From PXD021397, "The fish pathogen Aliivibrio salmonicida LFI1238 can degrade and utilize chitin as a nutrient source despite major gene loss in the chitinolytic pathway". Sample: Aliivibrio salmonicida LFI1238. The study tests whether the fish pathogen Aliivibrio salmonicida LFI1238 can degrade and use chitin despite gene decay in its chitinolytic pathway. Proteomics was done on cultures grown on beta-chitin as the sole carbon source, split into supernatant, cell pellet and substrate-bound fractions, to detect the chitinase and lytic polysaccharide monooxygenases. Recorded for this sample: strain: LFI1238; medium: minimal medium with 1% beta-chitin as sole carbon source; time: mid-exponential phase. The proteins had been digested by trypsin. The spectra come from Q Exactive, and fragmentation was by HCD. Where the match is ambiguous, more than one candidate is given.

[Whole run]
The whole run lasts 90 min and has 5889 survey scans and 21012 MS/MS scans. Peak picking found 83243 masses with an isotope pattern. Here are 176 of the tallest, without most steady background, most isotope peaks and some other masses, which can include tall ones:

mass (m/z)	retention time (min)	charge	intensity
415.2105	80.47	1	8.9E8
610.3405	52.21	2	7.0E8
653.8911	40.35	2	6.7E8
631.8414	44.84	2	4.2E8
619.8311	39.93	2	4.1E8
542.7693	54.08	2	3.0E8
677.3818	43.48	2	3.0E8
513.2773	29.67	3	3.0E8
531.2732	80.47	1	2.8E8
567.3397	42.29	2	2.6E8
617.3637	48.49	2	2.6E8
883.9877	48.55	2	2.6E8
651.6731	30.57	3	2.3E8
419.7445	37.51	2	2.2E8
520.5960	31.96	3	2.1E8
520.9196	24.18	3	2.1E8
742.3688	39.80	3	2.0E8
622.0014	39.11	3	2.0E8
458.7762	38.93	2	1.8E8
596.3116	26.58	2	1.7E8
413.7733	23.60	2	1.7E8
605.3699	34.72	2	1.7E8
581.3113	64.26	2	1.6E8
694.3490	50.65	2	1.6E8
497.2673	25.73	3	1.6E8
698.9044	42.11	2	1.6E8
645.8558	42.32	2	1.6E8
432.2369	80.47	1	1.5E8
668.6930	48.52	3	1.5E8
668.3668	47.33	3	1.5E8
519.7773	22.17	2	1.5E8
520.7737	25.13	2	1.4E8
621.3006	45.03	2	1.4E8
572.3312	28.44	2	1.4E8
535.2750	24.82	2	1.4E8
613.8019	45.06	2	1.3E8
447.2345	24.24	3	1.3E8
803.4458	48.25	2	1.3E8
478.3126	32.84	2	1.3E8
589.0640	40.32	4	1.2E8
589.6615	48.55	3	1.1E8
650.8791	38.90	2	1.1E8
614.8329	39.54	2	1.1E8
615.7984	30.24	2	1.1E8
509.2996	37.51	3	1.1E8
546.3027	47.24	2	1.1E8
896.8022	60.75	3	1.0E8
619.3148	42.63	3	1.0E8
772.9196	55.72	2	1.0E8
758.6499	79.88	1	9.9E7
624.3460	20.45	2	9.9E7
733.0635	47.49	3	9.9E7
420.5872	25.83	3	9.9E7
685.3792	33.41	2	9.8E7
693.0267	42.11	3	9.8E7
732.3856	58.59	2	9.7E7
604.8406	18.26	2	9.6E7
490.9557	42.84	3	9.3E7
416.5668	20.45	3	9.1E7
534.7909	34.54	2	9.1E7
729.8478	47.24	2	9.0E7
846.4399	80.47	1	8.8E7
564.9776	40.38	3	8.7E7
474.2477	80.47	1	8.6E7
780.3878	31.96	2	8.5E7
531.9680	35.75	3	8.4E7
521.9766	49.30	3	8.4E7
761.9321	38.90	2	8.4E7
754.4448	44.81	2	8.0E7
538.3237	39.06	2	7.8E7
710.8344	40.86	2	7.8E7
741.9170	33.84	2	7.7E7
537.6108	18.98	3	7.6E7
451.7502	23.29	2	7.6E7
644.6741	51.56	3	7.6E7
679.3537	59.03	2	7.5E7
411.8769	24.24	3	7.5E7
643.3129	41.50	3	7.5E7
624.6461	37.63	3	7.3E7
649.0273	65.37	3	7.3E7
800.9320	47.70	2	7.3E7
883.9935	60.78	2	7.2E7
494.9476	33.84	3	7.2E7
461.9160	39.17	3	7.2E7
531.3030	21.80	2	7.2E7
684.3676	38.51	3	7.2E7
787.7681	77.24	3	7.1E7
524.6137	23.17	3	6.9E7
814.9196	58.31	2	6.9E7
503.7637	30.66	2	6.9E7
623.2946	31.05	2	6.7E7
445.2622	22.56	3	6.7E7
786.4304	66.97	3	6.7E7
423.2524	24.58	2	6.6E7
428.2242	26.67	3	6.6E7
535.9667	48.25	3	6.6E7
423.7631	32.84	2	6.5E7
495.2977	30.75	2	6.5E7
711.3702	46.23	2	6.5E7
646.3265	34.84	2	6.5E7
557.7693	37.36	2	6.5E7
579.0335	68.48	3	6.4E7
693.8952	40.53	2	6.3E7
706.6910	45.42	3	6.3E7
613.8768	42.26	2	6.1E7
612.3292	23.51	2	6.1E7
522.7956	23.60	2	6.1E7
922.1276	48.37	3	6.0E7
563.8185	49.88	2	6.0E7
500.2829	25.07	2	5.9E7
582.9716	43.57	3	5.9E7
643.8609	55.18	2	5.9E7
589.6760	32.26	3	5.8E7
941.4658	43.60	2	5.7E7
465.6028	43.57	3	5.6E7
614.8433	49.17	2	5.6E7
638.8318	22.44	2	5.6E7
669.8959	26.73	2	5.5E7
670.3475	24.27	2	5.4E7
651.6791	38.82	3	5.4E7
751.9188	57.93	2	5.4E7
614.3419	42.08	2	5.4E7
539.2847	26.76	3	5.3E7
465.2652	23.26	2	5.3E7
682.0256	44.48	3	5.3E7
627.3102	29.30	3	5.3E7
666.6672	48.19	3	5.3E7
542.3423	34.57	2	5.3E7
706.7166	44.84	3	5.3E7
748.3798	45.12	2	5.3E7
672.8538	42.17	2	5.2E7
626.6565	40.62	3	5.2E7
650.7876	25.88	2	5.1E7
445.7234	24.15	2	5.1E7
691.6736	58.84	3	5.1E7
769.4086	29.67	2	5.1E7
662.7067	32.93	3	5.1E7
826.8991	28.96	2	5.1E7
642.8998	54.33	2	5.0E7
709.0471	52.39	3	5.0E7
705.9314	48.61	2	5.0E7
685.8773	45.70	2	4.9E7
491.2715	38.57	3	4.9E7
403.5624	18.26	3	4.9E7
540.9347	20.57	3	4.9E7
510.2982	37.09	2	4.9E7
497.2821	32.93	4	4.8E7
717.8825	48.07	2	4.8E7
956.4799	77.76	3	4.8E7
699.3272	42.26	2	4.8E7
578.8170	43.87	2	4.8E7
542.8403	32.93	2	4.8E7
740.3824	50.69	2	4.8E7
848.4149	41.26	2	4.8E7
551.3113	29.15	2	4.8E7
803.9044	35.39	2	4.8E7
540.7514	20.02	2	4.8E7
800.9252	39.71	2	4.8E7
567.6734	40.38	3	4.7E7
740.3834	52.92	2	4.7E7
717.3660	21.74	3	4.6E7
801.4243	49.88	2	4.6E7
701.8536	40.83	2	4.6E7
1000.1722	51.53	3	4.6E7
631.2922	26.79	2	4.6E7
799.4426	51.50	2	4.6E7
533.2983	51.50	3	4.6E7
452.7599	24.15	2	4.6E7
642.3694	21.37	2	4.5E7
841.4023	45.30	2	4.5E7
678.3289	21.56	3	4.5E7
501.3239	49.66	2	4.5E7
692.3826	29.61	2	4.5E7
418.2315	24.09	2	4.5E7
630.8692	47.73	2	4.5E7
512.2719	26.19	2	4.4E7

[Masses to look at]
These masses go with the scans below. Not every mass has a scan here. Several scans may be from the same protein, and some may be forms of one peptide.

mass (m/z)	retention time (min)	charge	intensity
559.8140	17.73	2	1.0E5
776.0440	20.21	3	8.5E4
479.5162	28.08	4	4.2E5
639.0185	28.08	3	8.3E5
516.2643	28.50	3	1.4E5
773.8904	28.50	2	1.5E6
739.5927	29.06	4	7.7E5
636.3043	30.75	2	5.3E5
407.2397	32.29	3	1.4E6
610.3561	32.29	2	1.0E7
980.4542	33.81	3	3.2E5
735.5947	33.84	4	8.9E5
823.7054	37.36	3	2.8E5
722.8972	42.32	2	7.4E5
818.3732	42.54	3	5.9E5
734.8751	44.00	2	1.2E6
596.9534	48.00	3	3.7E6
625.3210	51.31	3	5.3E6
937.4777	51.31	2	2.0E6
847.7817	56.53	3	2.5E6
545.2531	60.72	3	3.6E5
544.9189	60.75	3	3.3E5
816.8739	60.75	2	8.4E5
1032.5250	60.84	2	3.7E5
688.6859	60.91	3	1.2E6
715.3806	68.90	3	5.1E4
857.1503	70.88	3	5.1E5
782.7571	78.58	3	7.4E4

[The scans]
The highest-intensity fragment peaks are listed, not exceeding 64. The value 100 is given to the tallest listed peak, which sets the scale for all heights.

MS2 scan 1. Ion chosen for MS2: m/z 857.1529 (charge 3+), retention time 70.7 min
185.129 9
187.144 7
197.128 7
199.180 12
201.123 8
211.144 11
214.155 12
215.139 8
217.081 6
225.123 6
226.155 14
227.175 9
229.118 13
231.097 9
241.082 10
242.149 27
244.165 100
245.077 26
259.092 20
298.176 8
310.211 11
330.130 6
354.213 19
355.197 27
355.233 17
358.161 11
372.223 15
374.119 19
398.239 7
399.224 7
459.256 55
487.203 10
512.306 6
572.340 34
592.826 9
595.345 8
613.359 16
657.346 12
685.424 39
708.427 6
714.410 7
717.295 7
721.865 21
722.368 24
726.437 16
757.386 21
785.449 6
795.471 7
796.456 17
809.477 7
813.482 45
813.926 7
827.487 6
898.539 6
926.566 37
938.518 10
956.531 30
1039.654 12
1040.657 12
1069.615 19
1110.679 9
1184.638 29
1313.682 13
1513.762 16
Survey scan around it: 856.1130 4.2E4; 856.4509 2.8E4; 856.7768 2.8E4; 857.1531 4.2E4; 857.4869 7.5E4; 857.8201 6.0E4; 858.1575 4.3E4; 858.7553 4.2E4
Fragment ions: no ion series assigned
Rank 1: unidentified

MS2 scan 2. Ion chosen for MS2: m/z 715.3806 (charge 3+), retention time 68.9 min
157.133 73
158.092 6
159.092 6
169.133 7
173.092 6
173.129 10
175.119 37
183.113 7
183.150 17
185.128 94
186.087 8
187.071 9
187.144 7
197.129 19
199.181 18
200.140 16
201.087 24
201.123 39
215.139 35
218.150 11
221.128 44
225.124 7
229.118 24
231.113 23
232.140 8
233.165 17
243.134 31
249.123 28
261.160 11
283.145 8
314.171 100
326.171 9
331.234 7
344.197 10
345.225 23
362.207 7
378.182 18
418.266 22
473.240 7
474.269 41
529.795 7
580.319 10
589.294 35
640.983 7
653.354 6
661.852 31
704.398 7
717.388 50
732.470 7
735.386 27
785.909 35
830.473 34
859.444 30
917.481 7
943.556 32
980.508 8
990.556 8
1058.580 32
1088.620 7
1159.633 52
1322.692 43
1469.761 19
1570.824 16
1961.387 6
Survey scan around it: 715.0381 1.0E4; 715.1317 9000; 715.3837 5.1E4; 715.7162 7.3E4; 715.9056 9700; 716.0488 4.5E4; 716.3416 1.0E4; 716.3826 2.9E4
Fragment ions:
y1: 175.119
y2: 232.140
y3: 345.225
y4: 474.269
y5: 589.294
y6: 717.388
y7: 830.473
y8: 943.556
y9: 1058.580
y9 2+: 529.795
y10: 1159.633
y10 2+: 580.319
y11: 1322.692
y11 2+: 661.852
y12: 1469.761
y12 2+: 735.386
y13: 1570.824
y13 2+: 785.909
y14 2+: 859.444
y16 2+: 980.508
b2: 185.128
b3: 314.171
y1-NH3: 158.092
a2: 157.133
internal AE-CO: 173.092
internal AE: 201.087
internal DL-CO: 201.123
internal EL-CO: 215.139
internal FT-CO: 221.128
internal EL-H2O: 225.124
internal DL: 229.118
internal FT-H2O: 231.113
internal LF-CO: 233.165
internal EL: 243.134
internal FT: 249.123
internal LF: 261.160
internal LFT-H2O: 344.197
internal LFT: 362.207
Rank 1: LAELFTFYTDLLKDELGR 0.99
Source protein: Cytosol non-specific dipeptidase (VSAL_I0973, B6EIE7)

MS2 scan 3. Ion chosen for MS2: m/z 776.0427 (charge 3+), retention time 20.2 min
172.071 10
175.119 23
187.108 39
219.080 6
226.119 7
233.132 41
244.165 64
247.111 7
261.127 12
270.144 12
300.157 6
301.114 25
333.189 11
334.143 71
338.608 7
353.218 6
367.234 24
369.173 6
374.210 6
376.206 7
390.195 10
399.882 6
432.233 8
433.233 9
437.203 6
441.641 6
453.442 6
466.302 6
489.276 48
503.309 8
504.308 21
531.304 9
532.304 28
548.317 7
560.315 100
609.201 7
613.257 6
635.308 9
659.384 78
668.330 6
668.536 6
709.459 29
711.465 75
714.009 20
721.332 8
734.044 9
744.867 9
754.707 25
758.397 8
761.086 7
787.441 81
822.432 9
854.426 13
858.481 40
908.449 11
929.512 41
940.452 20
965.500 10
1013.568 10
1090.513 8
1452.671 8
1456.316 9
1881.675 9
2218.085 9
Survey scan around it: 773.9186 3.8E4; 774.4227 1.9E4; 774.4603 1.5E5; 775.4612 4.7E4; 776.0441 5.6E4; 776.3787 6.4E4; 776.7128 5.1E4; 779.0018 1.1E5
Fragment ions:
y1: 175.119
y3: 333.189
y5: 489.276
y6: 560.315
y7: 659.384
y8: 787.441
y9: 858.481
y10: 929.512
y16 2+: 854.426
y18 2+: 940.452
y20 3+: 714.009
b2: 187.108
b3: 334.143
y16-CH4SO 2+: 822.432
y18-CH4SO 2+: 908.449
b3-CH4SO: 270.144
precursor-CH4SO 3+: 754.707
internal M[Oxidation]I-CO: 233.132
internal VM[Oxidation]: 247.111
internal M[Oxidation]I: 261.127
Rank 1: SVM[Oxidation]IGDKKEDM[Oxidation]MAAQVAGVGTR 0.55; alternatively SVM[Oxidation]IGDKKEDMM[Oxidation]AAQVAGVGTR 0.40
Source protein: D,D-heptose 1,7-bisphosphate phosphatase (gmhB, B6EHZ1)

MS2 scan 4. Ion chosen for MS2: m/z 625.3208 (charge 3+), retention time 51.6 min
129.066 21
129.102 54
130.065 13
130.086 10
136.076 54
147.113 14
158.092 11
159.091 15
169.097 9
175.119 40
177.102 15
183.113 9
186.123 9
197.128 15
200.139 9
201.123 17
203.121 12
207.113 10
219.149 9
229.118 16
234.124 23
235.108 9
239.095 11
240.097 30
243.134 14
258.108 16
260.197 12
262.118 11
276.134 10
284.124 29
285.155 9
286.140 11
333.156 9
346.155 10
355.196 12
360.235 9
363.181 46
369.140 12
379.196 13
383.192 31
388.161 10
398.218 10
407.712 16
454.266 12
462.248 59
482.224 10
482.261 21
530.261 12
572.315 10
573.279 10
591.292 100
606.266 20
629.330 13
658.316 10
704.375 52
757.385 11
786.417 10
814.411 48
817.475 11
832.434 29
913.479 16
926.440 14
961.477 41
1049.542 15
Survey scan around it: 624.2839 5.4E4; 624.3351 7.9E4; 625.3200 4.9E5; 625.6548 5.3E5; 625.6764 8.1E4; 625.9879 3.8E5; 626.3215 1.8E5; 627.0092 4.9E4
Fragment ions:
y1: 175.119
y3: 363.181
y4: 462.248
y5: 591.292
y6: 704.375
y7: 832.434
y8: 961.477
b2: 197.128
b4: 383.192
b5: 482.261
b6: 629.330
b7: 757.385
b8: 814.411
b9: 913.479
y1-NH3: 158.092
y3-NH3: 346.155
y5-H2O: 573.279
y7-H2O 2+: 407.712
a4: 355.196
a5: 454.266
a8: 786.417
internal PA: 169.097
internal VE-CO: 201.123
internal VE: 229.118
internal EQ-H2O: 240.097
internal IE: 243.134
internal EQ: 258.108
internal FQ: 276.134
internal PAD: 284.124
internal QGV: 285.155
internal ADV: 286.140
internal FQG: 333.156
internal PADVF: 530.261
internal PADVFQ: 658.316
Rank 1: VPADVFQGVEQIEVGMR 0.99
Source protein: Peptidyl-prolyl cis-trans isomerase (slyD, B6EPN3)

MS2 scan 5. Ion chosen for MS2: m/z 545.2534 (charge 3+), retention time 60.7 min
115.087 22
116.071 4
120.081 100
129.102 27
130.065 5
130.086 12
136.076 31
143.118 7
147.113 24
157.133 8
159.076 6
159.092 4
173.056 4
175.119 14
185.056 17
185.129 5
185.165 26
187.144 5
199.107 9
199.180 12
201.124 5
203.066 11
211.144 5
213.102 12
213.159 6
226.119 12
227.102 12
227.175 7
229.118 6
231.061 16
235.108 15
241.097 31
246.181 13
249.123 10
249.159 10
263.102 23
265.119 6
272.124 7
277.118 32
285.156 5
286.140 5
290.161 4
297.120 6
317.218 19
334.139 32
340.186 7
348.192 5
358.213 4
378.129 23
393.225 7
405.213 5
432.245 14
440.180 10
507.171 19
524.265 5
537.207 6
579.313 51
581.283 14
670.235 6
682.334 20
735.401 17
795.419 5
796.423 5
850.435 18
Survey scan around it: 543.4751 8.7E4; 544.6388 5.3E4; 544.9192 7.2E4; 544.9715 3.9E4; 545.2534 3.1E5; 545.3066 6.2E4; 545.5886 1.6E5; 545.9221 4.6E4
Fragment ions:
y1: 147.113
y2: 246.181
y3: 317.218
y4: 432.245
y5: 579.313
y5 2+: 290.161
y7: 735.401
y8: 850.435
b2: 231.061
b3: 378.129
b4: 507.171
b5: 670.235
y1-H2O: 129.102
y1-NH3: 130.086
a2: 203.066
internal DG: 173.056
internal ID-CO: 201.124
internal ID: 229.118
internal DF-CO: 235.108
internal FE-CO: 249.123
internal DF: 263.102
internal DGV: 272.124
internal FE: 277.118
internal IDG: 286.140
internal FDA: 334.139
internal FEY: 440.180
imm(F): 120.081
imm(Y): 136.076
Rank 1: DDFEYIDGVFDAVK as its M+1 isotope 0.99
Source protein: D,D-heptose 1,7-bisphosphate phosphatase (gmhB, B6EHZ1)

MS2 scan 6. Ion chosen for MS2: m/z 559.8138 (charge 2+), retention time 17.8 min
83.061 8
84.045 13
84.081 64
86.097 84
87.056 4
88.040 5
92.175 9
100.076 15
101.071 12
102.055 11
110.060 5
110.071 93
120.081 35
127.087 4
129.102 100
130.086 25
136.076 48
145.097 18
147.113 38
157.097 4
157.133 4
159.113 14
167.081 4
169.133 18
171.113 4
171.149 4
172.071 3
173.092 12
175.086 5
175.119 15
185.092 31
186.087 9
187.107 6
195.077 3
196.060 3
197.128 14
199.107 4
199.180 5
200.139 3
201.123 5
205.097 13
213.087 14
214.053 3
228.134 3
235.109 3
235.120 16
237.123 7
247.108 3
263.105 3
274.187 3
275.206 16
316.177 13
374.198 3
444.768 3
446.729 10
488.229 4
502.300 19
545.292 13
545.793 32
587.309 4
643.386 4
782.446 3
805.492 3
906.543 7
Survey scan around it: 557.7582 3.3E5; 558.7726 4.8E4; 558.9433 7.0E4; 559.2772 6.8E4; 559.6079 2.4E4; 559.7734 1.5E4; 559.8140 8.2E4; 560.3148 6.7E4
Fragment ions:
y1: 147.113
y2: 275.206
y7: 805.492
y8: 906.543
y9 2+: 502.300
b2: 213.087
y1-H2O: 129.102
y1-NH3: 130.086
y8-H2O 2+: 444.768
b2-H2O: 195.077
a1: 88.040
a2: 185.092
imm(K-NH3): 84.081
imm(L/I): 86.097
imm(N): 87.056
imm(F): 120.081
Rank 1: DPTGNVFIKK 0.70
Source protein: Cytosol non-specific dipeptidase (VSAL_I0973, B6EIE7), if the peptide is right

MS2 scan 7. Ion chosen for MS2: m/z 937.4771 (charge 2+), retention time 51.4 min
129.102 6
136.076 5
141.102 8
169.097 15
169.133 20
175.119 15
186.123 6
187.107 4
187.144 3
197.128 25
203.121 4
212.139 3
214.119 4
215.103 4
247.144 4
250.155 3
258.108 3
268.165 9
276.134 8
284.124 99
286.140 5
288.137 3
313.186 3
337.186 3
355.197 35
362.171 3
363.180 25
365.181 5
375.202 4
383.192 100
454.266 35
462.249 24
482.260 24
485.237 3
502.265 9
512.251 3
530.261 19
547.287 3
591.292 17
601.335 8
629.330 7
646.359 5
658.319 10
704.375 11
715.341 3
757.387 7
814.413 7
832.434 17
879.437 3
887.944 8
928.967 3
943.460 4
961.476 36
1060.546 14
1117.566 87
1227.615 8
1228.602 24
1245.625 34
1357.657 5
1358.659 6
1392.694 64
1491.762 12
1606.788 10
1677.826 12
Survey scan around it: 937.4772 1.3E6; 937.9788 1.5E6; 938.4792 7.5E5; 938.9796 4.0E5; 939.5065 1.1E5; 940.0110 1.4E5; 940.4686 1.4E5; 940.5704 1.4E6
The same neutral mass as scan 4, in a different charge state and at about the same time. Shared peaks include scan 4's b8, y1, y3, y4, y5, y6, y7 and y8.
Fragment ions:
y1: 175.119
y3: 363.180
y4: 462.249
y5: 591.292
y6: 704.375
y7: 832.434
y8: 961.476
y9: 1060.546
y10: 1117.566
y11: 1245.625
y12: 1392.694
y13: 1491.762
y14: 1606.788
y15: 1677.826
y16 2+: 887.944
b2: 197.128
b3: 268.165
b4: 383.192
b5: 482.260
b6: 629.330
b7: 757.387
b8: 814.413
y8-H2O: 943.460
y11-H2O: 1227.615
y11-NH3: 1228.602
y16-NH3 2+: 879.437
b3-H2O: 250.155
b4-H2O: 365.181
a2: 169.133
a4: 355.197
a5: 454.266
a6: 601.335
precursor-NH3 2+: 928.967
internal PA-CO: 141.102
internal PA: 169.097
internal DV-CO: 187.107
internal DV: 215.103
internal VF: 247.144
internal EQ: 258.108
internal FQ: 276.134
internal PAD: 284.124
internal ADV: 286.140
internal VGM: 288.137
internal DVF: 362.171
internal VFQ: 375.202
internal PADVF: 530.261
internal PADVFQ: 658.319
Rank 1: VPADVFQGVEQIEVGMR 0.99
Source protein: Peptidyl-prolyl cis-trans isomerase (slyD, B6EPN3)

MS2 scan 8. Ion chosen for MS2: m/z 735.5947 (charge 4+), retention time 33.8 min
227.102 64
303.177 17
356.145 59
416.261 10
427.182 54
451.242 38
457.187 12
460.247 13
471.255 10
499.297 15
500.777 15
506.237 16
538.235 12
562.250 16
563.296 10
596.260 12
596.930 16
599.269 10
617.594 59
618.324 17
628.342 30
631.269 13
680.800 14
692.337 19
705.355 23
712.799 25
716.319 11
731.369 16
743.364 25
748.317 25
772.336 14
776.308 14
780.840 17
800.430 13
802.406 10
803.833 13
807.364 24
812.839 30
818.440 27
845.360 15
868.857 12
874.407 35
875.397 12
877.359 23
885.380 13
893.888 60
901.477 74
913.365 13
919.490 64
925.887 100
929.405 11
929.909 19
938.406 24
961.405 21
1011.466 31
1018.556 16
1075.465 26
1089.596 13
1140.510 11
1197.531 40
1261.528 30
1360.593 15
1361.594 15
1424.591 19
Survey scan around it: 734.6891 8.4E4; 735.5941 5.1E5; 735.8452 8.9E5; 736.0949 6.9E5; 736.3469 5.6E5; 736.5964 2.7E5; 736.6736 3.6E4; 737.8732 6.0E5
Fragment ions:
y2: 303.177
y3: 416.261
y4: 563.296
y5: 692.337
y6: 807.364
y7: 938.406
y8: 1075.465
y8 2+: 538.235
y10: 1261.528
y10 2+: 631.269
y11: 1424.591
y11 2+: 712.799
y12 2+: 748.317
y13 2+: 812.839
y14 2+: 877.359
y15 2+: 925.887
y15 3+: 617.594
y16 2+: 961.405
b5: 471.255
b6: 618.324
b7: 705.355
b8: 818.440
b9: 919.490
b9 2+: 460.247
b10: 1018.556
b11: 1089.596
y4-CH4SO: 499.297
y5-CH4SO: 628.342
y6-CH4SO: 743.364
y7-CH4SO: 874.407
y8-CH4SO: 1011.466
y8-CH4SO 2+: 506.237
y9-CH4SO: 1140.510
y10-CH4SO: 1197.531
y10-CH4SO 2+: 599.269
y11-CH4SO: 1360.593
y11-CH4SO 2+: 680.800
y12-CH4SO 2+: 716.319
y13-CH4SO 2+: 780.840
y13-H2O 2+: 803.833
y14-CH4SO 2+: 845.360
y15-CH4SO 2+: 893.888
y16-CH4SO 2+: 929.405
b8-H2O: 800.430
b9-H2O: 901.477
b9-H2O 2+: 451.242
b10-H2O 2+: 500.777
internal PE: 227.102
internal PEE: 356.145
internal APEE: 427.182
y16-CH4SO 2+ 13C: 929.909
y11-CH4SO 13C: 1361.594
Rank 1: VAGDKFSITVAPEEAYGEHMDEM[Oxidation]IQR 0.99
Source protein: Peptidyl-prolyl cis-trans isomerase (slyD, B6EPN3)

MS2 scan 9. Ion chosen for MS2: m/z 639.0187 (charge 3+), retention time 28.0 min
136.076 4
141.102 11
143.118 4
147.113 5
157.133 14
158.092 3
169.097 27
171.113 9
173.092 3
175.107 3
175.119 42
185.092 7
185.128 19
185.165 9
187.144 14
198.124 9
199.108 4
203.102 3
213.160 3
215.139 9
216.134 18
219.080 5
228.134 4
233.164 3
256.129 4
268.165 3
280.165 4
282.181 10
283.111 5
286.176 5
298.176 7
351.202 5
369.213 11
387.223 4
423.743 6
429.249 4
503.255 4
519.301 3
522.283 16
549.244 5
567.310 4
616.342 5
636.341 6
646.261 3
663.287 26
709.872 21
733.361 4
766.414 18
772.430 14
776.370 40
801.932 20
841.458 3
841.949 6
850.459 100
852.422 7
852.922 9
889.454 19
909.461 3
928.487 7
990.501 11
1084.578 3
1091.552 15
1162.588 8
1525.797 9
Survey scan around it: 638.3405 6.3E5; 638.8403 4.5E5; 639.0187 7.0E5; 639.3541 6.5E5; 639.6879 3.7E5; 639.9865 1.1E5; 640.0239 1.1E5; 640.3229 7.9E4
Fragment ions:
y1: 175.119
y4: 503.255
y5: 616.342
y7: 772.430
y9 2+: 522.283
y11 2+: 636.341
y12 2+: 709.872
y13 2+: 766.414
y14 2+: 801.932
y15 2+: 850.459
y15 3+: 567.310
b2: 216.134
y1-NH3: 158.092
y15-H2O 2+: 841.458
y15-NH3 2+: 841.949
b2-H2O: 198.124
b2-NH3: 199.108
internal PA-CO: 141.102
internal PA: 169.097
internal VI-CO: 185.165
internal VI: 213.160
internal IN: 228.134
internal PAI: 282.181
internal PAIF: 429.249
Rank 1: SKPAIFIDRDGVINVDR 0.99
Source protein: D,D-heptose 1,7-bisphosphate phosphatase (gmhB, B6EHZ1)
Likely co-fragmented peptide: IATTLINNMER, charge 2, m/z 638.34; its peaks: b2 185.128, b3 286.176, b4 387.223, y4 549.244, y5 663.287, y6 776.370, y7 889.454, y8 990.501, y9 1091.552, y10 1162.588

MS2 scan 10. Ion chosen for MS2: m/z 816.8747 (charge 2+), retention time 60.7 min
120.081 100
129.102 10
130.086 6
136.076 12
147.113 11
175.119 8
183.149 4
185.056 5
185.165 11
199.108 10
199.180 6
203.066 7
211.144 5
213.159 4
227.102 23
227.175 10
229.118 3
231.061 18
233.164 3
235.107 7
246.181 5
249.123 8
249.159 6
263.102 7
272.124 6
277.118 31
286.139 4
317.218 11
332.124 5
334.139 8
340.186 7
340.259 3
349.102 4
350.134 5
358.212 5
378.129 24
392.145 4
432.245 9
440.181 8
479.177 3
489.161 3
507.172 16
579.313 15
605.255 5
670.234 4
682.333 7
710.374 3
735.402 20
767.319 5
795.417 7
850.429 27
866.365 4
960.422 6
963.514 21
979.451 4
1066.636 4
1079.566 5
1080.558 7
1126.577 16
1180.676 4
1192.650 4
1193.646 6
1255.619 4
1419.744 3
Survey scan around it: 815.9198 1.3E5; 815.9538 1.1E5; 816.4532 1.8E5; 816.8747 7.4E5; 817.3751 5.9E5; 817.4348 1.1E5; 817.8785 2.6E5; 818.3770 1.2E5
Fragment ions:
y1: 147.113
y2: 246.181
y3: 317.218
y4: 432.245
y5: 579.313
y7: 735.402
y8: 850.429
y9: 963.514
y10: 1126.577
y11: 1255.619
b2: 231.061
b3: 378.129
b4: 507.172
b5: 670.234
y1-H2O: 129.102
y1-NH3: 130.086
b4-H2O: 489.161
a2: 203.066
a3: 350.134
a4: 479.177
internal ID: 229.118
internal DF-CO: 235.107
internal FE-CO: 249.123
internal DF: 263.102
internal DGV: 272.124
internal FE: 277.118
internal IDG: 286.139
internal FDA: 334.139
internal DFE: 392.145
internal FEY: 440.181
imm(F): 120.081
imm(Y): 136.076
Rank 1: DDFEYIDGVFDAVK 0.99
Source protein: D,D-heptose 1,7-bisphosphate phosphatase (gmhB, B6EHZ1)
Likely co-fragmented peptide: VIPELNGLLTGMAFR, charge 2, m/z 815.95; its peaks: y1 175.119, b2 213.159, y6 682.333, y7 795.417, y10 1079.566, y11 1192.650

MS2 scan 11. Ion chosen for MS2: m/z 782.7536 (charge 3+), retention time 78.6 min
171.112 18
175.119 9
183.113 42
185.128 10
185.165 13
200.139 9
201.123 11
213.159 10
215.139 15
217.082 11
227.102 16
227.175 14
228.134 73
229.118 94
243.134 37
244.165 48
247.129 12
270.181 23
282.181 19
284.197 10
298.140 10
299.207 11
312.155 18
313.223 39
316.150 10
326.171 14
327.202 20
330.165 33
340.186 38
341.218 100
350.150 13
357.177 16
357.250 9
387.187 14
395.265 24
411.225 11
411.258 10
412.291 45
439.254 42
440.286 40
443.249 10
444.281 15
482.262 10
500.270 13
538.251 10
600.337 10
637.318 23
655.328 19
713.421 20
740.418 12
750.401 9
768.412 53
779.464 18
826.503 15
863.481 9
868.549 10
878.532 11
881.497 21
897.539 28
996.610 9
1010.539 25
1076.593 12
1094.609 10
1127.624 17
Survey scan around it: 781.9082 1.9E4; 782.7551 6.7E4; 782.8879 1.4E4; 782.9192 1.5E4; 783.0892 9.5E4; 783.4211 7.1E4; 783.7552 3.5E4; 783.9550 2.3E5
Fragment ions:
y2: 244.165
y3: 357.250
y5: 600.337
y6: 713.421
y7: 826.503
y8: 897.539
y9: 996.610
b2: 229.118
b3: 330.165
b5: 500.270
b3-H2O: 312.155
b4-H2O: 411.225
b5-H2O: 482.262
a2: 201.123
internal VAL: 284.197
internal DTV-H2O: 298.140
internal DTV: 316.150
internal LEN: 357.177
internal DTVA: 387.187
Rank 1: IDTVALYWEQMVAILENIPK 0.99
Source protein: Cytosol non-specific dipeptidase (VSAL_I0973, B6EIE7)

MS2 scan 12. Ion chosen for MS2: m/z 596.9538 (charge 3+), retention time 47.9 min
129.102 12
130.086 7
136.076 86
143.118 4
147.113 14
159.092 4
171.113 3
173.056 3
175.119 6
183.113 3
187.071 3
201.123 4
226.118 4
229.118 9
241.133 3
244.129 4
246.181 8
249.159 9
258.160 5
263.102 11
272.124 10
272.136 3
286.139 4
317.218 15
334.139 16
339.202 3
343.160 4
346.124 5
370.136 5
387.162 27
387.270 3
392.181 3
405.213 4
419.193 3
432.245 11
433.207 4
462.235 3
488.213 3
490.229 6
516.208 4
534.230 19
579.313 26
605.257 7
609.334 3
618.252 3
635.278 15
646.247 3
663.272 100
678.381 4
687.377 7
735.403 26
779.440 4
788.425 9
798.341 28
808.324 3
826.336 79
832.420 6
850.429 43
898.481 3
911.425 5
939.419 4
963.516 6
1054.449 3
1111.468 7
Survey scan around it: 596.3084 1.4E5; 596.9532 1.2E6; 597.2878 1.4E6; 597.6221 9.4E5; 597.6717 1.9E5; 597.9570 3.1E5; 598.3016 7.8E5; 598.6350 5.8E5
Relative to scan 10, the neutral mass is about 156.10 Da heavier. Shared peaks include that scan's y1, y2, y3, y4, y5, y7, y8 and y9. Shifted by that mass: scan 10's b2 to 387.162 (b3 here), b3 to 534.230 (b4 here), b4 to 663.272 (b5 here), b5 to 826.336 (b6 here).
Fragment ions:
y1: 147.113
y2: 246.181
y3: 317.218
y4: 432.245
y5: 579.313
y6: 678.381
y7: 735.403
y8: 850.429
y9: 963.516
b2: 272.136
b3: 387.162
b4: 534.230
b5: 663.272
b6: 826.336
b7: 939.419
b8: 1054.449
b9: 1111.468
y1-H2O: 129.102
y1-NH3: 130.086
y8-H2O: 832.420
b3-NH3: 370.136
b5-NH3: 646.247
b6-H2O: 808.324
a5: 635.278
a6: 798.341
a7: 911.425
internal AV-CO: 143.118
internal AV: 171.113
internal DG: 173.056
internal DA: 187.071
internal ID-CO: 201.123
internal ID: 229.118
internal DF: 263.102
internal DGV: 272.124
internal IDG: 286.139
internal FDA: 334.139
internal YID: 392.181
internal DGVF: 419.193
internal VFDA: 433.207
imm(Y): 136.076
Rank 1: RDDFEYIDGVFDAVK 0.99
Source protein: D,D-heptose 1,7-bisphosphate phosphatase (gmhB, B6EHZ1)

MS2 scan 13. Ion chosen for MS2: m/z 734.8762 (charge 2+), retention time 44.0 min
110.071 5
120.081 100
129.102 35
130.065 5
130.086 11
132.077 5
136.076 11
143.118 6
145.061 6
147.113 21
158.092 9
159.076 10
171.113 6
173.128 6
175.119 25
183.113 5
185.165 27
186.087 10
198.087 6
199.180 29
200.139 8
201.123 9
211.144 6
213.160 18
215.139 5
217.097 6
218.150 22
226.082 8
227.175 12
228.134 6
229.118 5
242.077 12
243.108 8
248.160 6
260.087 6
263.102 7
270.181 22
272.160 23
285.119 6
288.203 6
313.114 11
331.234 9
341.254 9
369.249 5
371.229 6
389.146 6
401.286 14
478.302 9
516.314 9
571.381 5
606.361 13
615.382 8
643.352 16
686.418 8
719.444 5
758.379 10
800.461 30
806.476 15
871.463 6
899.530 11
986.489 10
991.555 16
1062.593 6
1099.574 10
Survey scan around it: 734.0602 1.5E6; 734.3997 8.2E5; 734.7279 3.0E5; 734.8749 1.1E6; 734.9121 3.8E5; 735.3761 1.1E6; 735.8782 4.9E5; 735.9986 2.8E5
Fragment ions: no ion series assigned
Rank 1: unknown
Seems to contain ions of: LVGVLDIDSPNIGR, charge 2, m/z 734.41; its peaks: y1 175.119, b2 213.160, b3 270.181, b4 369.249, y6 643.352, y7 758.379, y8 871.463, y9 986.489, y10 1099.574

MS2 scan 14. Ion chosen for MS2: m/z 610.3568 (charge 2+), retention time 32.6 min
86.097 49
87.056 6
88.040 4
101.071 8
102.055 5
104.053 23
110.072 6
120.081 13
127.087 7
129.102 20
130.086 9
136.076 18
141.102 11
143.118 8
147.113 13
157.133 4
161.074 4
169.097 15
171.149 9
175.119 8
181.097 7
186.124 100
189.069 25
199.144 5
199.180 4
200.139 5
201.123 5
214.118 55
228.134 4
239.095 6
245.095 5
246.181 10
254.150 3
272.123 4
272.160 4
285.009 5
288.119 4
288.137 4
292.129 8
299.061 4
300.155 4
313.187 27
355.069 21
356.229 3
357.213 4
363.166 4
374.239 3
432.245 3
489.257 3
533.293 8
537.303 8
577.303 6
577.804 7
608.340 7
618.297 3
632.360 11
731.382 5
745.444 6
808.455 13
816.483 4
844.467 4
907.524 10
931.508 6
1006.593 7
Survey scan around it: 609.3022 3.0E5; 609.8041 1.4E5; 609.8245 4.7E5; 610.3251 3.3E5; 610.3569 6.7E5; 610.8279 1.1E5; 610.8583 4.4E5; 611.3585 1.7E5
Fragment ions:
y1: 147.113
y2: 246.181
y3: 374.239
y4: 537.303
y5: 608.340
y7: 808.455
y8: 907.524
y9: 1006.593
b2: 214.118
b3: 313.187
y1-H2O: 129.102
y1-NH3: 130.086
y3-H2O: 356.229
y3-NH3: 357.213
a1: 87.056
a2: 186.124
internal VV-CO: 171.149
internal VV: 199.144
internal QV-CO: 200.139
internal SL: 201.123
internal QV: 228.134
internal SLA-H2O: 254.150
internal SLA: 272.160
internal YQ: 292.129
internal AYQ: 363.166
imm(L/I): 86.097
imm(Q): 101.071
imm(Y): 136.076
Rank 1: NVVVSLAYQVK 0.99
Source protein: Peptidyl-prolyl cis-trans isomerase (slyD, B6EPN3)
Likely co-fragmented peptide: MGVDAIVTGEVK, charge 2, m/z 609.83; its peaks: b2 189.069, b3 288.137, y4 432.245, y5 533.293, y6 632.360, y7 745.444, y8 816.483, y9 931.508

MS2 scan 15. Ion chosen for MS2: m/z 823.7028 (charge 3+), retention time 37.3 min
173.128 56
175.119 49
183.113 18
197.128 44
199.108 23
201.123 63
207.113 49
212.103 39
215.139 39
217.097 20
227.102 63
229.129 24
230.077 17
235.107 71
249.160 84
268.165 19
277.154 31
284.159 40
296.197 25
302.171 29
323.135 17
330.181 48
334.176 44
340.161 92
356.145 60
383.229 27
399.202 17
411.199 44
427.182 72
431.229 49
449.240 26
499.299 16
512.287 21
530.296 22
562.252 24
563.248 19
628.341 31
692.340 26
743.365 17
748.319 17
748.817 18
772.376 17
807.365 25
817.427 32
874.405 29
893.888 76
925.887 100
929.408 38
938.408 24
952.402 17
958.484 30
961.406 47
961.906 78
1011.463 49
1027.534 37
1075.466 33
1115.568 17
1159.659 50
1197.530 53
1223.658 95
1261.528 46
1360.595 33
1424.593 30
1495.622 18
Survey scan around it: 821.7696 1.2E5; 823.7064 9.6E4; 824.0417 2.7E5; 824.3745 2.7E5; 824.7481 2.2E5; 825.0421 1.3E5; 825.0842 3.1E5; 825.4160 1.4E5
Relative to scan 8, the neutral mass is about 470.26 Da lighter. The peaks in common include that scan's y6, y7, y8, y10, y11, y12 2+, y15 2+ and y16 2+.
Fragment ions:
y1: 175.119
y5: 692.340
y6: 807.365
y7: 938.408
y8: 1075.466
y10: 1261.528
y11: 1424.593
y12: 1495.622
y12 2+: 748.319
y15 2+: 925.887
y16 2+: 961.406
b2: 235.107
b4: 449.240
y4-CH4SO: 499.299
y5-CH4SO: 628.341
y6-CH4SO: 743.365
y7-CH4SO: 874.405
y8-CH4SO: 1011.463
y10-CH4SO: 1197.530
y11-CH4SO: 1360.595
y15-CH4SO 2+: 893.888
y16-CH4SO 2+: 929.408
y16-H2O 2+: 952.402
b2-H2O: 217.097
b3-H2O: 330.181
b4-H2O: 431.229
b5-H2O: 530.296
a2: 207.113
internal VAP: 268.165
internal SIT-H2O: 284.159
internal SIT: 302.171
internal PEE: 356.145
internal APEE: 427.182
y12 2+ 13C: 748.817
y16 2+ 13C: 961.906
Rank 1: FSITVAPEEAYGEHMDEM[Oxidation]IQR 0.90
Source protein: Peptidyl-prolyl cis-trans isomerase (slyD, B6EPN3)

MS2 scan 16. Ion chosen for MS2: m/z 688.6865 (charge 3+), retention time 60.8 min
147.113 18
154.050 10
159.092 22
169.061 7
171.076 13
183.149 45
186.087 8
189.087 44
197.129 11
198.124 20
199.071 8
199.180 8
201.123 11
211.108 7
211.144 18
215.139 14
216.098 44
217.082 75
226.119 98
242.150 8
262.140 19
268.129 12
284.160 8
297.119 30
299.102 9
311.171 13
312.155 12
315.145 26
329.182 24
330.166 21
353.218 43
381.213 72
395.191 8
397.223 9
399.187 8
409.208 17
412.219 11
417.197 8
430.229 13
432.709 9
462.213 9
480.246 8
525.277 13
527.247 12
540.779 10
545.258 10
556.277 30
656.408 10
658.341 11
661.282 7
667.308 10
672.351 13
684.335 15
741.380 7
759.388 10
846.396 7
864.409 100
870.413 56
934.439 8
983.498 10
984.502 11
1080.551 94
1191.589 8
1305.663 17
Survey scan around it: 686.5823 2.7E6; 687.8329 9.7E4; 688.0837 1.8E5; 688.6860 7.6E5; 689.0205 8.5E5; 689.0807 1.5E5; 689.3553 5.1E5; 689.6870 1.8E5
Fragment ions:
y1: 147.113
y2: 262.140
y3: 409.208
y4: 556.277
y5: 684.335
y6: 870.413
y7: 983.498
y8: 1080.551
y8 2+: 540.779
y10: 1305.663
b2: 217.082
b3: 330.166
b4: 417.197
b5: 545.258
b6: 658.341
b7: 759.388
b9: 984.502
y5-NH3: 667.308
y9-NH3: 1191.589
b2-H2O: 199.071
b3-H2O: 312.155
b4-H2O: 399.187
b5-H2O: 527.247
b7-H2O: 741.380
a2: 189.087
internal PI-CO: 183.149
internal LT-H2O: 197.129
internal PQ-CO: 198.124
internal IS: 201.123
internal PI: 211.144
internal LT: 215.139
internal SQ: 216.098
internal PQ: 226.119
internal QL: 242.150
internal ISQ-H2O: 311.171
internal WQ: 315.145
internal ISQ: 329.182
internal PIW: 397.223
internal SQLT: 430.229
internal WQF: 462.213
internal PIWQF: 672.351
imm(W): 159.092
Rank 1: SEISQLTPQPIWQFFDK 0.99
Source protein: Cytosol non-specific dipeptidase (VSAL_I0973, B6EIE7)

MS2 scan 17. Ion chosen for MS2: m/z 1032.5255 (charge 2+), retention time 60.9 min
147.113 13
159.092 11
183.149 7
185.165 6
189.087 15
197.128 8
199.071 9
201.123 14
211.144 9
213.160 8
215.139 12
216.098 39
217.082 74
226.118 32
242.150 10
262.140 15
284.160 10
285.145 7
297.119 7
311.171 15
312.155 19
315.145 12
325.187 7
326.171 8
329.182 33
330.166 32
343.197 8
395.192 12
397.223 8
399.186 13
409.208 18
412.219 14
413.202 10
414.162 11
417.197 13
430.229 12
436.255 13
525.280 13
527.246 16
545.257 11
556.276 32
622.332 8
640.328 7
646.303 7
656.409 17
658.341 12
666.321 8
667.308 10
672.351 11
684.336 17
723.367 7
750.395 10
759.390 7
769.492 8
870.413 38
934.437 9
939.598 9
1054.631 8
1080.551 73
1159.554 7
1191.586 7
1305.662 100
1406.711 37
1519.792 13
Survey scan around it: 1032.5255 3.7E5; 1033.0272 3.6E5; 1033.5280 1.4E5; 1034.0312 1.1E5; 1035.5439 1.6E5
Same neutral mass as scan 16, at another charge and at about the same time. Shared peaks include that scan's y1, y2, y3, y4, y5, y6, y8 and y10.
Fragment ions:
y1: 147.113
y2: 262.140
y3: 409.208
y4: 556.276
y5: 684.336
y6: 870.413
y8: 1080.551
y10: 1305.662
y11: 1406.711
y12: 1519.792
b2: 217.082
b3: 330.166
b4: 417.197
b5: 545.257
b6: 658.341
b7: 759.390
y5-H2O: 666.321
y5-NH3: 667.308
y9-NH3: 1191.586
b2-H2O: 199.071
b3-H2O: 312.155
b4-H2O: 399.186
b5-H2O: 527.246
b6-H2O: 640.328
a2: 189.087
internal PI-CO: 183.149
internal LT-H2O: 197.128
internal IS: 201.123
internal PI: 211.144
internal LT: 215.139
internal SQ: 216.098
internal PQ: 226.118
internal QL: 242.150
internal ISQ-H2O: 311.171
internal WQ: 315.145
internal QLT-H2O: 325.187
internal ISQ: 329.182
internal QLT: 343.197
internal PIW: 397.223
internal SQLT: 430.229
internal PQPI: 436.255
internal QPIW: 525.280
internal PQPIW: 622.332
internal PIWQF: 672.351
internal PQPIWQ: 750.395
imm(W): 159.092
Rank 1: SEISQLTPQPIWQFFDK 0.99
Source protein: Cytosol non-specific dipeptidase (VSAL_I0973, B6EIE7)

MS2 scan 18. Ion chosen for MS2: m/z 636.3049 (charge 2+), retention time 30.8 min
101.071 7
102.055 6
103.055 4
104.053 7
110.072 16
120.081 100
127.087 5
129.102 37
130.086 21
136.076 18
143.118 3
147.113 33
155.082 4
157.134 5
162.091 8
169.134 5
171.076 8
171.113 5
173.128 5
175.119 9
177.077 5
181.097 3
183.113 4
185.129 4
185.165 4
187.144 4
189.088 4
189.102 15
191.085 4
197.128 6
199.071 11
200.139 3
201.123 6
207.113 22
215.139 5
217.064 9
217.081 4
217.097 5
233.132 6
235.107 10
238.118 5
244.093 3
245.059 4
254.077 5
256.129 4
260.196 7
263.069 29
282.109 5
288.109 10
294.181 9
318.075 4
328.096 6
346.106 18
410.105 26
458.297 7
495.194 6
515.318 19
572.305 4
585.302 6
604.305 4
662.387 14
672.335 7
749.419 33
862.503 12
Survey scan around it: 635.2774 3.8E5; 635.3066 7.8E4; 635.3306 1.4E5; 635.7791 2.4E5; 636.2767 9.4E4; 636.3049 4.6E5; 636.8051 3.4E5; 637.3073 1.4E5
Fragment ions:
y1: 147.113
y2: 260.196
y4: 458.297
y5: 515.318
y6: 662.387
y7: 749.419
y8: 862.503
b2: 263.069
b3: 410.105
y1-H2O: 129.102
y1-NH3: 130.086
b2-CH4SO: 199.071
b2-H2O: 245.059
b3-CH4SO: 346.106
precursor-CH4SO 2+: 604.305
internal GP-CO: 127.087
internal GP: 155.082
internal IS-CO: 173.128
internal IS-H2O: 183.113
internal TI-CO: 187.144
internal TI-H2O: 197.128
internal IS: 201.123
internal SF-CO: 207.113
internal TI: 215.139
internal SF-H2O: 217.097
internal SF: 235.107
internal GPT-H2O: 238.118
internal GPT: 256.129
imm(M): 104.053
imm(F): 120.081
Rank 1: M[Oxidation]DM[Oxidation]ISFGPTIK 0.99
Source protein: Cytosol non-specific dipeptidase (VSAL_I0973, B6EIE7)

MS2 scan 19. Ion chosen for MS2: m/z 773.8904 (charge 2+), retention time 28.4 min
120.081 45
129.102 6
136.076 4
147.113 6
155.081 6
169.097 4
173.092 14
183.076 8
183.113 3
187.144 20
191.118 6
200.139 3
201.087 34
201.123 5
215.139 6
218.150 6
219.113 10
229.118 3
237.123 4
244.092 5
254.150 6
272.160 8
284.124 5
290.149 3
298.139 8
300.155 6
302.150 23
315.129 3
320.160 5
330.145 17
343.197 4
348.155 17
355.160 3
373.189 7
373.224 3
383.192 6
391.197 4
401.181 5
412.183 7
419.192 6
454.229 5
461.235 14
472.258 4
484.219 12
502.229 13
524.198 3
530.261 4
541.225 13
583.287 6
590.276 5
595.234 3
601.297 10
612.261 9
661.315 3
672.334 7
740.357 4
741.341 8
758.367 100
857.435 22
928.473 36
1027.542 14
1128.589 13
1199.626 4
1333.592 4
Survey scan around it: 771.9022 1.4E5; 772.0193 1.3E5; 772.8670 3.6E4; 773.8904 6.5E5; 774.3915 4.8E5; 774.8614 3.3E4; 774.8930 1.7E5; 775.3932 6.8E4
Fragment ions:
y1: 147.113
y2: 218.150
y4: 461.235
y5: 590.276
y6: 661.315
y7: 758.367
y8: 857.435
y9: 928.473
y10: 1027.542
y11: 1128.589
y12: 1199.626
b2: 201.087
b3: 348.155
b4: 419.192
y1-H2O: 129.102
y2-H2O: 200.139
y2-NH3: 201.123
y7-H2O: 740.357
y7-NH3: 741.341
b2-H2O: 183.076
b3-H2O: 330.145
b4-H2O: 401.181
b5-H2O: 502.229
b6-H2O: 601.297
b7-H2O: 672.334
a2: 173.092
a3: 320.160
a4: 391.197
internal PA: 169.097
internal AF-CO: 191.118
internal AF: 219.113
internal EN: 244.092
internal ATV-H2O: 254.150
internal ATV: 272.160
internal AFA: 290.149
internal PAE: 298.139
internal AEN: 315.129
internal ATVA: 343.197
internal PAEN: 412.183
internal PAENE: 541.225
internal PAENEA: 612.261
imm(F): 120.081
Rank 1: EAFATVAVPAENEAK 0.99
Source protein: Cytosol non-specific dipeptidase (VSAL_I0973, B6EIE7)

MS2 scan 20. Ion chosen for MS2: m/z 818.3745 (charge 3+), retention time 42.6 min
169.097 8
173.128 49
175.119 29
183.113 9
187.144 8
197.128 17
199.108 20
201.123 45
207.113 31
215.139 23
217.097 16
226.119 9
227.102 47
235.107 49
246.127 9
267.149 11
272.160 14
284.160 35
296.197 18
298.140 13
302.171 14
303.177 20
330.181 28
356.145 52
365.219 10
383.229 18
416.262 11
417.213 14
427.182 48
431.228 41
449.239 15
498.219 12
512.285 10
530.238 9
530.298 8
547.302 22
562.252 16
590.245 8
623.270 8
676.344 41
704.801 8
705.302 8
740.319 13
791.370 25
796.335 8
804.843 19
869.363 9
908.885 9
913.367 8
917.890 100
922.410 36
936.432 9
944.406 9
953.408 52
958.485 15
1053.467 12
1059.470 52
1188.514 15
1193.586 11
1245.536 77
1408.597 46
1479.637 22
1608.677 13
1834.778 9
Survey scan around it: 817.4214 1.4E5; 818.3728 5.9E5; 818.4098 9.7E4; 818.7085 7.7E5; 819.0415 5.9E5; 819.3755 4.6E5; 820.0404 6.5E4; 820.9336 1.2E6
Against scan 15, the neutral mass is about 15.98 Da lighter. Shared peaks include that scan's b2, b4 and y1. Shifted by that mass: scan 15's y5 to 676.344, y6 to 791.370, y7 to 922.410, y8 to 1059.470, y10 to 1245.536.
Fragment ions:
y1: 175.119
y2: 303.177
y3: 416.262
y4: 547.302
y5: 676.344
y6: 791.370
y7: 922.410
y8: 1059.470
y8 2+: 530.238
y9: 1188.514
y10: 1245.536
y10 2+: 623.270
y11: 1408.597
y11 2+: 704.801
y12: 1479.637
y12 2+: 740.319
y13: 1608.677
y13 2+: 804.843
y14 2+: 869.363
y15: 1834.778
y15 2+: 917.890
y16 2+: 953.408
y18 2+: 1053.467
b2: 235.107
b4: 449.239
y13-NH3 2+: 796.335
y15-H2O 2+: 908.885
y16-H2O 2+: 944.406
b2-H2O: 217.097
b3-H2O: 330.181
b4-H2O: 431.228
b5-H2O: 530.298
a2: 207.113
internal AP: 169.097
internal SI-CO: 173.128
internal SI-H2O: 183.113
internal IT-CO: 187.144
internal IT-H2O: 197.128
internal PE-CO: 199.108
internal SI: 201.123
internal IT: 215.139
internal PE: 227.102
internal TVA: 272.160
internal SIT-H2O: 284.160
internal APE: 298.140
internal SIT: 302.171
internal PEE: 356.145
internal APEE: 427.182
internal PEEAY: 590.245
y11 2+ 13C: 705.302
Rank 1: FSITVAPEEAYGEHMDEMIQR 0.99
Source protein: Peptidyl-prolyl cis-trans isomerase (slyD, B6EPN3)

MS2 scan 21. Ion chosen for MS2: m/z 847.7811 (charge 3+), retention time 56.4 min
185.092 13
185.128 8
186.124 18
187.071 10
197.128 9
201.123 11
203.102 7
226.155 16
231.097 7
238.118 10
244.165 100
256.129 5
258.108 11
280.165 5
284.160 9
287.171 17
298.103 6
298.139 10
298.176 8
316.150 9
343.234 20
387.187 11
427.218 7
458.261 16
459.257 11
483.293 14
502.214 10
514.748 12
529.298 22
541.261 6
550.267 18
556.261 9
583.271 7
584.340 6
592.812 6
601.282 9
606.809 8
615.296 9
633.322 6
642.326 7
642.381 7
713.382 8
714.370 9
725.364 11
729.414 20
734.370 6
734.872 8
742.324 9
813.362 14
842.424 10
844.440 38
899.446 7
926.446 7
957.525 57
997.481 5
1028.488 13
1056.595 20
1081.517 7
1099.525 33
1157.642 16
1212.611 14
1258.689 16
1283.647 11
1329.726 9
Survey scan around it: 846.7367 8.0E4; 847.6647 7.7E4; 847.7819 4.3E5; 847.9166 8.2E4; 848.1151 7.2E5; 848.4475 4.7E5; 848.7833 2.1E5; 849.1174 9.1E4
Fragment ions:
y2: 244.165
y3: 343.234
y4: 458.261
y5: 529.298
y6: 642.381
y7: 729.414
y8: 844.440
y9: 957.525
y10: 1056.595
y11: 1157.642
y12: 1258.689
y13: 1329.726
b3: 287.171
b5: 483.293
b6: 584.340
b7: 713.382
b8: 842.424
b9: 899.446
b10: 1028.488
b10 2+: 514.748
b11: 1099.525
b11 2+: 550.267
b12: 1212.611
b12 2+: 606.809
b13: 1283.647
b13 2+: 642.326
y2-H2O: 226.155
b6-NH3 2+: 284.160
b11-H2O: 1081.517
b11-H2O 2+: 541.261
b13-H2O 2+: 633.322
b15-H2O 2+: 734.370
internal TT-H2O: 185.092
internal AL: 185.128
internal GK: 186.124
internal EG: 187.071
internal PV: 197.128
internal VT: 201.123
internal TT: 203.102
internal TE: 231.097
internal GEA: 258.108
internal PVT-H2O: 280.165
internal LDS-H2O: 298.139
internal PVT: 298.176
internal LDS: 316.150
internal DSIA: 387.187
internal PVTE: 427.218
internal PVTEE: 556.261
b15-H2O 2+ 13C: 734.872
Rank 1: TGKPVTEEGEALATTVLDSIADVPK 0.99
Source protein: D,D-heptose 1,7-bisphosphate phosphatase (gmhB, B6EHZ1)

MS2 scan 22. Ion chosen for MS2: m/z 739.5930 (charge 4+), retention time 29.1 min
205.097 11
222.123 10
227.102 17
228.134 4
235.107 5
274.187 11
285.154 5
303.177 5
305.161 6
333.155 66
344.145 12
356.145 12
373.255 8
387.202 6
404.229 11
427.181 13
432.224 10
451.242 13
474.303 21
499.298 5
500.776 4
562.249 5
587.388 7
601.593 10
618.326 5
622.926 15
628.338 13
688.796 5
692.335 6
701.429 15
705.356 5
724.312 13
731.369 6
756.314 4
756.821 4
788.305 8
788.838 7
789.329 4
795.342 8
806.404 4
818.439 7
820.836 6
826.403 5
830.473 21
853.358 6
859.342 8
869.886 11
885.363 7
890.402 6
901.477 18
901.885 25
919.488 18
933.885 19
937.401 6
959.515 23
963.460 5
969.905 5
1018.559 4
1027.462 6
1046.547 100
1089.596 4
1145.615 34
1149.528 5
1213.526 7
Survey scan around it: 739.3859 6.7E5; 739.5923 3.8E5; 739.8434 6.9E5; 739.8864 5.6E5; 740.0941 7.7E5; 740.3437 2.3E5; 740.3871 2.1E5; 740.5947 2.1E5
Against scan 8, the neutral mass is about 15.99 Da heavier. Shared peaks include that scan's b6, b7, b8, b9, b10, b11, y2 and y5. Shifted by that mass, divided by the ion's charge: scan 8's y12 2+ to 756.314, y13 2+ to 820.836, y14 2+ to 885.363, y15 2+ to 933.885, y15 3+ to 622.926.
Fragment ions:
y2: 303.177
y5: 692.335
y12 2+: 756.314
y13 2+: 820.836
y14 2+: 885.363
y15 2+: 933.885
y15 3+: 622.926
b3: 228.134
b6: 618.326
b7: 705.356
b8: 818.439
b9: 919.488
b10: 1018.559
b11: 1089.596
y4-CH4SO: 499.298
y5-CH4SO: 628.338
y7-CH4SO: 890.402
y8-CH4SO: 1027.462
y10-CH4SO: 1213.526
y12-CH4SO 2+: 724.312
y13-CH4SO 2+: 788.838
y14-CH4SO 2+: 853.358
y15-CH4SO 2+: 901.885
b9-H2O: 901.477
b9-H2O 2+: 451.242
b10-H2O 2+: 500.776
y12 2+ 13C: 756.821
Rank 1: VAGDKFSITVAPEEAYGEHM[Oxidation]DEM[Oxidation]IQR 0.90
Source protein: Peptidyl-prolyl cis-trans isomerase (slyD, B6EPN3)
Likely co-fragmented peptide: FGQVSEENITVVR, charge 2, m/z 739.39; its peaks: b2 205.097, y2 274.187, b3 333.155, y3 373.255, b4 432.224, y4 474.303, y5 587.388, y6 701.429, y7 830.473, y8 959.515, y9 1046.547, y10 1145.615

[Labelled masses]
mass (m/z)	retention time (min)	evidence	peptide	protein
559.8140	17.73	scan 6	DPTGNVFIKK (uncertain)	Cytosol non-specific dipeptidase (B6EIE7), if the peptide is right
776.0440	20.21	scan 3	SVM[Oxidation]IGDKKEDM[Oxidation]MAAQVAGVGTR (site uncertain)	gmhB
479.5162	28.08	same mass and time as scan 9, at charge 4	SKPAIFIDRDGVINVDR	gmhB
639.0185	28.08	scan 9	SKPAIFIDRDGVINVDR	gmhB
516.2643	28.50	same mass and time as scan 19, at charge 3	EAFATVAVPAENEAK	Cytosol non-specific dipeptidase (B6EIE7)
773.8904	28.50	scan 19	EAFATVAVPAENEAK	Cytosol non-specific dipeptidase (B6EIE7)
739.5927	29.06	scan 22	VAGDKFSITVAPEEAYGEHM[Oxidation]DEM[Oxidation]IQR	slyD
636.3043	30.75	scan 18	M[Oxidation]DM[Oxidation]ISFGPTIK	Cytosol non-specific dipeptidase (B6EIE7)
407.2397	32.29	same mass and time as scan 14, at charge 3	NVVVSLAYQVK	slyD
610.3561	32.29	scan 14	NVVVSLAYQVK	slyD
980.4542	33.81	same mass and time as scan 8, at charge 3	VAGDKFSITVAPEEAYGEHMDEM[Oxidation]IQR	slyD
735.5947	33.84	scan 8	VAGDKFSITVAPEEAYGEHMDEM[Oxidation]IQR	slyD
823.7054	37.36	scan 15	FSITVAPEEAYGEHMDEM[Oxidation]IQR	slyD
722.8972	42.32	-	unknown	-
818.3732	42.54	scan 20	FSITVAPEEAYGEHMDEMIQR	slyD
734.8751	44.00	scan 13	unknown	-
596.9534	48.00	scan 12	RDDFEYIDGVFDAVK	gmhB
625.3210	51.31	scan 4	VPADVFQGVEQIEVGMR	slyD
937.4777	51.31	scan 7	VPADVFQGVEQIEVGMR	slyD
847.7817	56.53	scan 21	TGKPVTEEGEALATTVLDSIADVPK	gmhB
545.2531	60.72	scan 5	DDFEYIDGVFDAVK as its M+1 isotope	gmhB
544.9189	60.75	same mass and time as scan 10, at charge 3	DDFEYIDGVFDAVK	gmhB
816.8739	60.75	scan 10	DDFEYIDGVFDAVK	gmhB
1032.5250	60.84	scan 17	SEISQLTPQPIWQFFDK	Cytosol non-specific dipeptidase (B6EIE7)
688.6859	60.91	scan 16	SEISQLTPQPIWQFFDK	Cytosol non-specific dipeptidase (B6EIE7)
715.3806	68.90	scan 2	LAELFTFYTDLLKDELGR	Cytosol non-specific dipeptidase (B6EIE7)
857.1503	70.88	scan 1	unknown	-
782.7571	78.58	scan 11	IDTVALYWEQMVAILENIPK	Cytosol non-specific dipeptidase (B6EIE7)

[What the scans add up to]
- Scans 2, 11, 16, 17, 18 and 19: 5 peptides of Cytosol non-specific dipeptidase (VSAL_I0973, B6EIE7). These scans cover residues 2-18, 261-293, 443-453 and 464-483 of its 484 residues. Scan 6 may belong here too.
- Scans 3, 5, 9, 10, 12 and 21: 5 peptides of D,D-heptose 1,7-bisphosphate phosphatase (gmhB, B6EHZ1). These scans cover residues 2-18, 24-38, 129-150 and 155-179 of its 183 residues.
- Scans 4, 7, 8, 14, 15, 20 and 22: 4 peptides of Peptidyl-prolyl cis-trans isomerase (slyD, B6EPN3). These scans cover residues 6-16 and 53-95 of its 196 residues.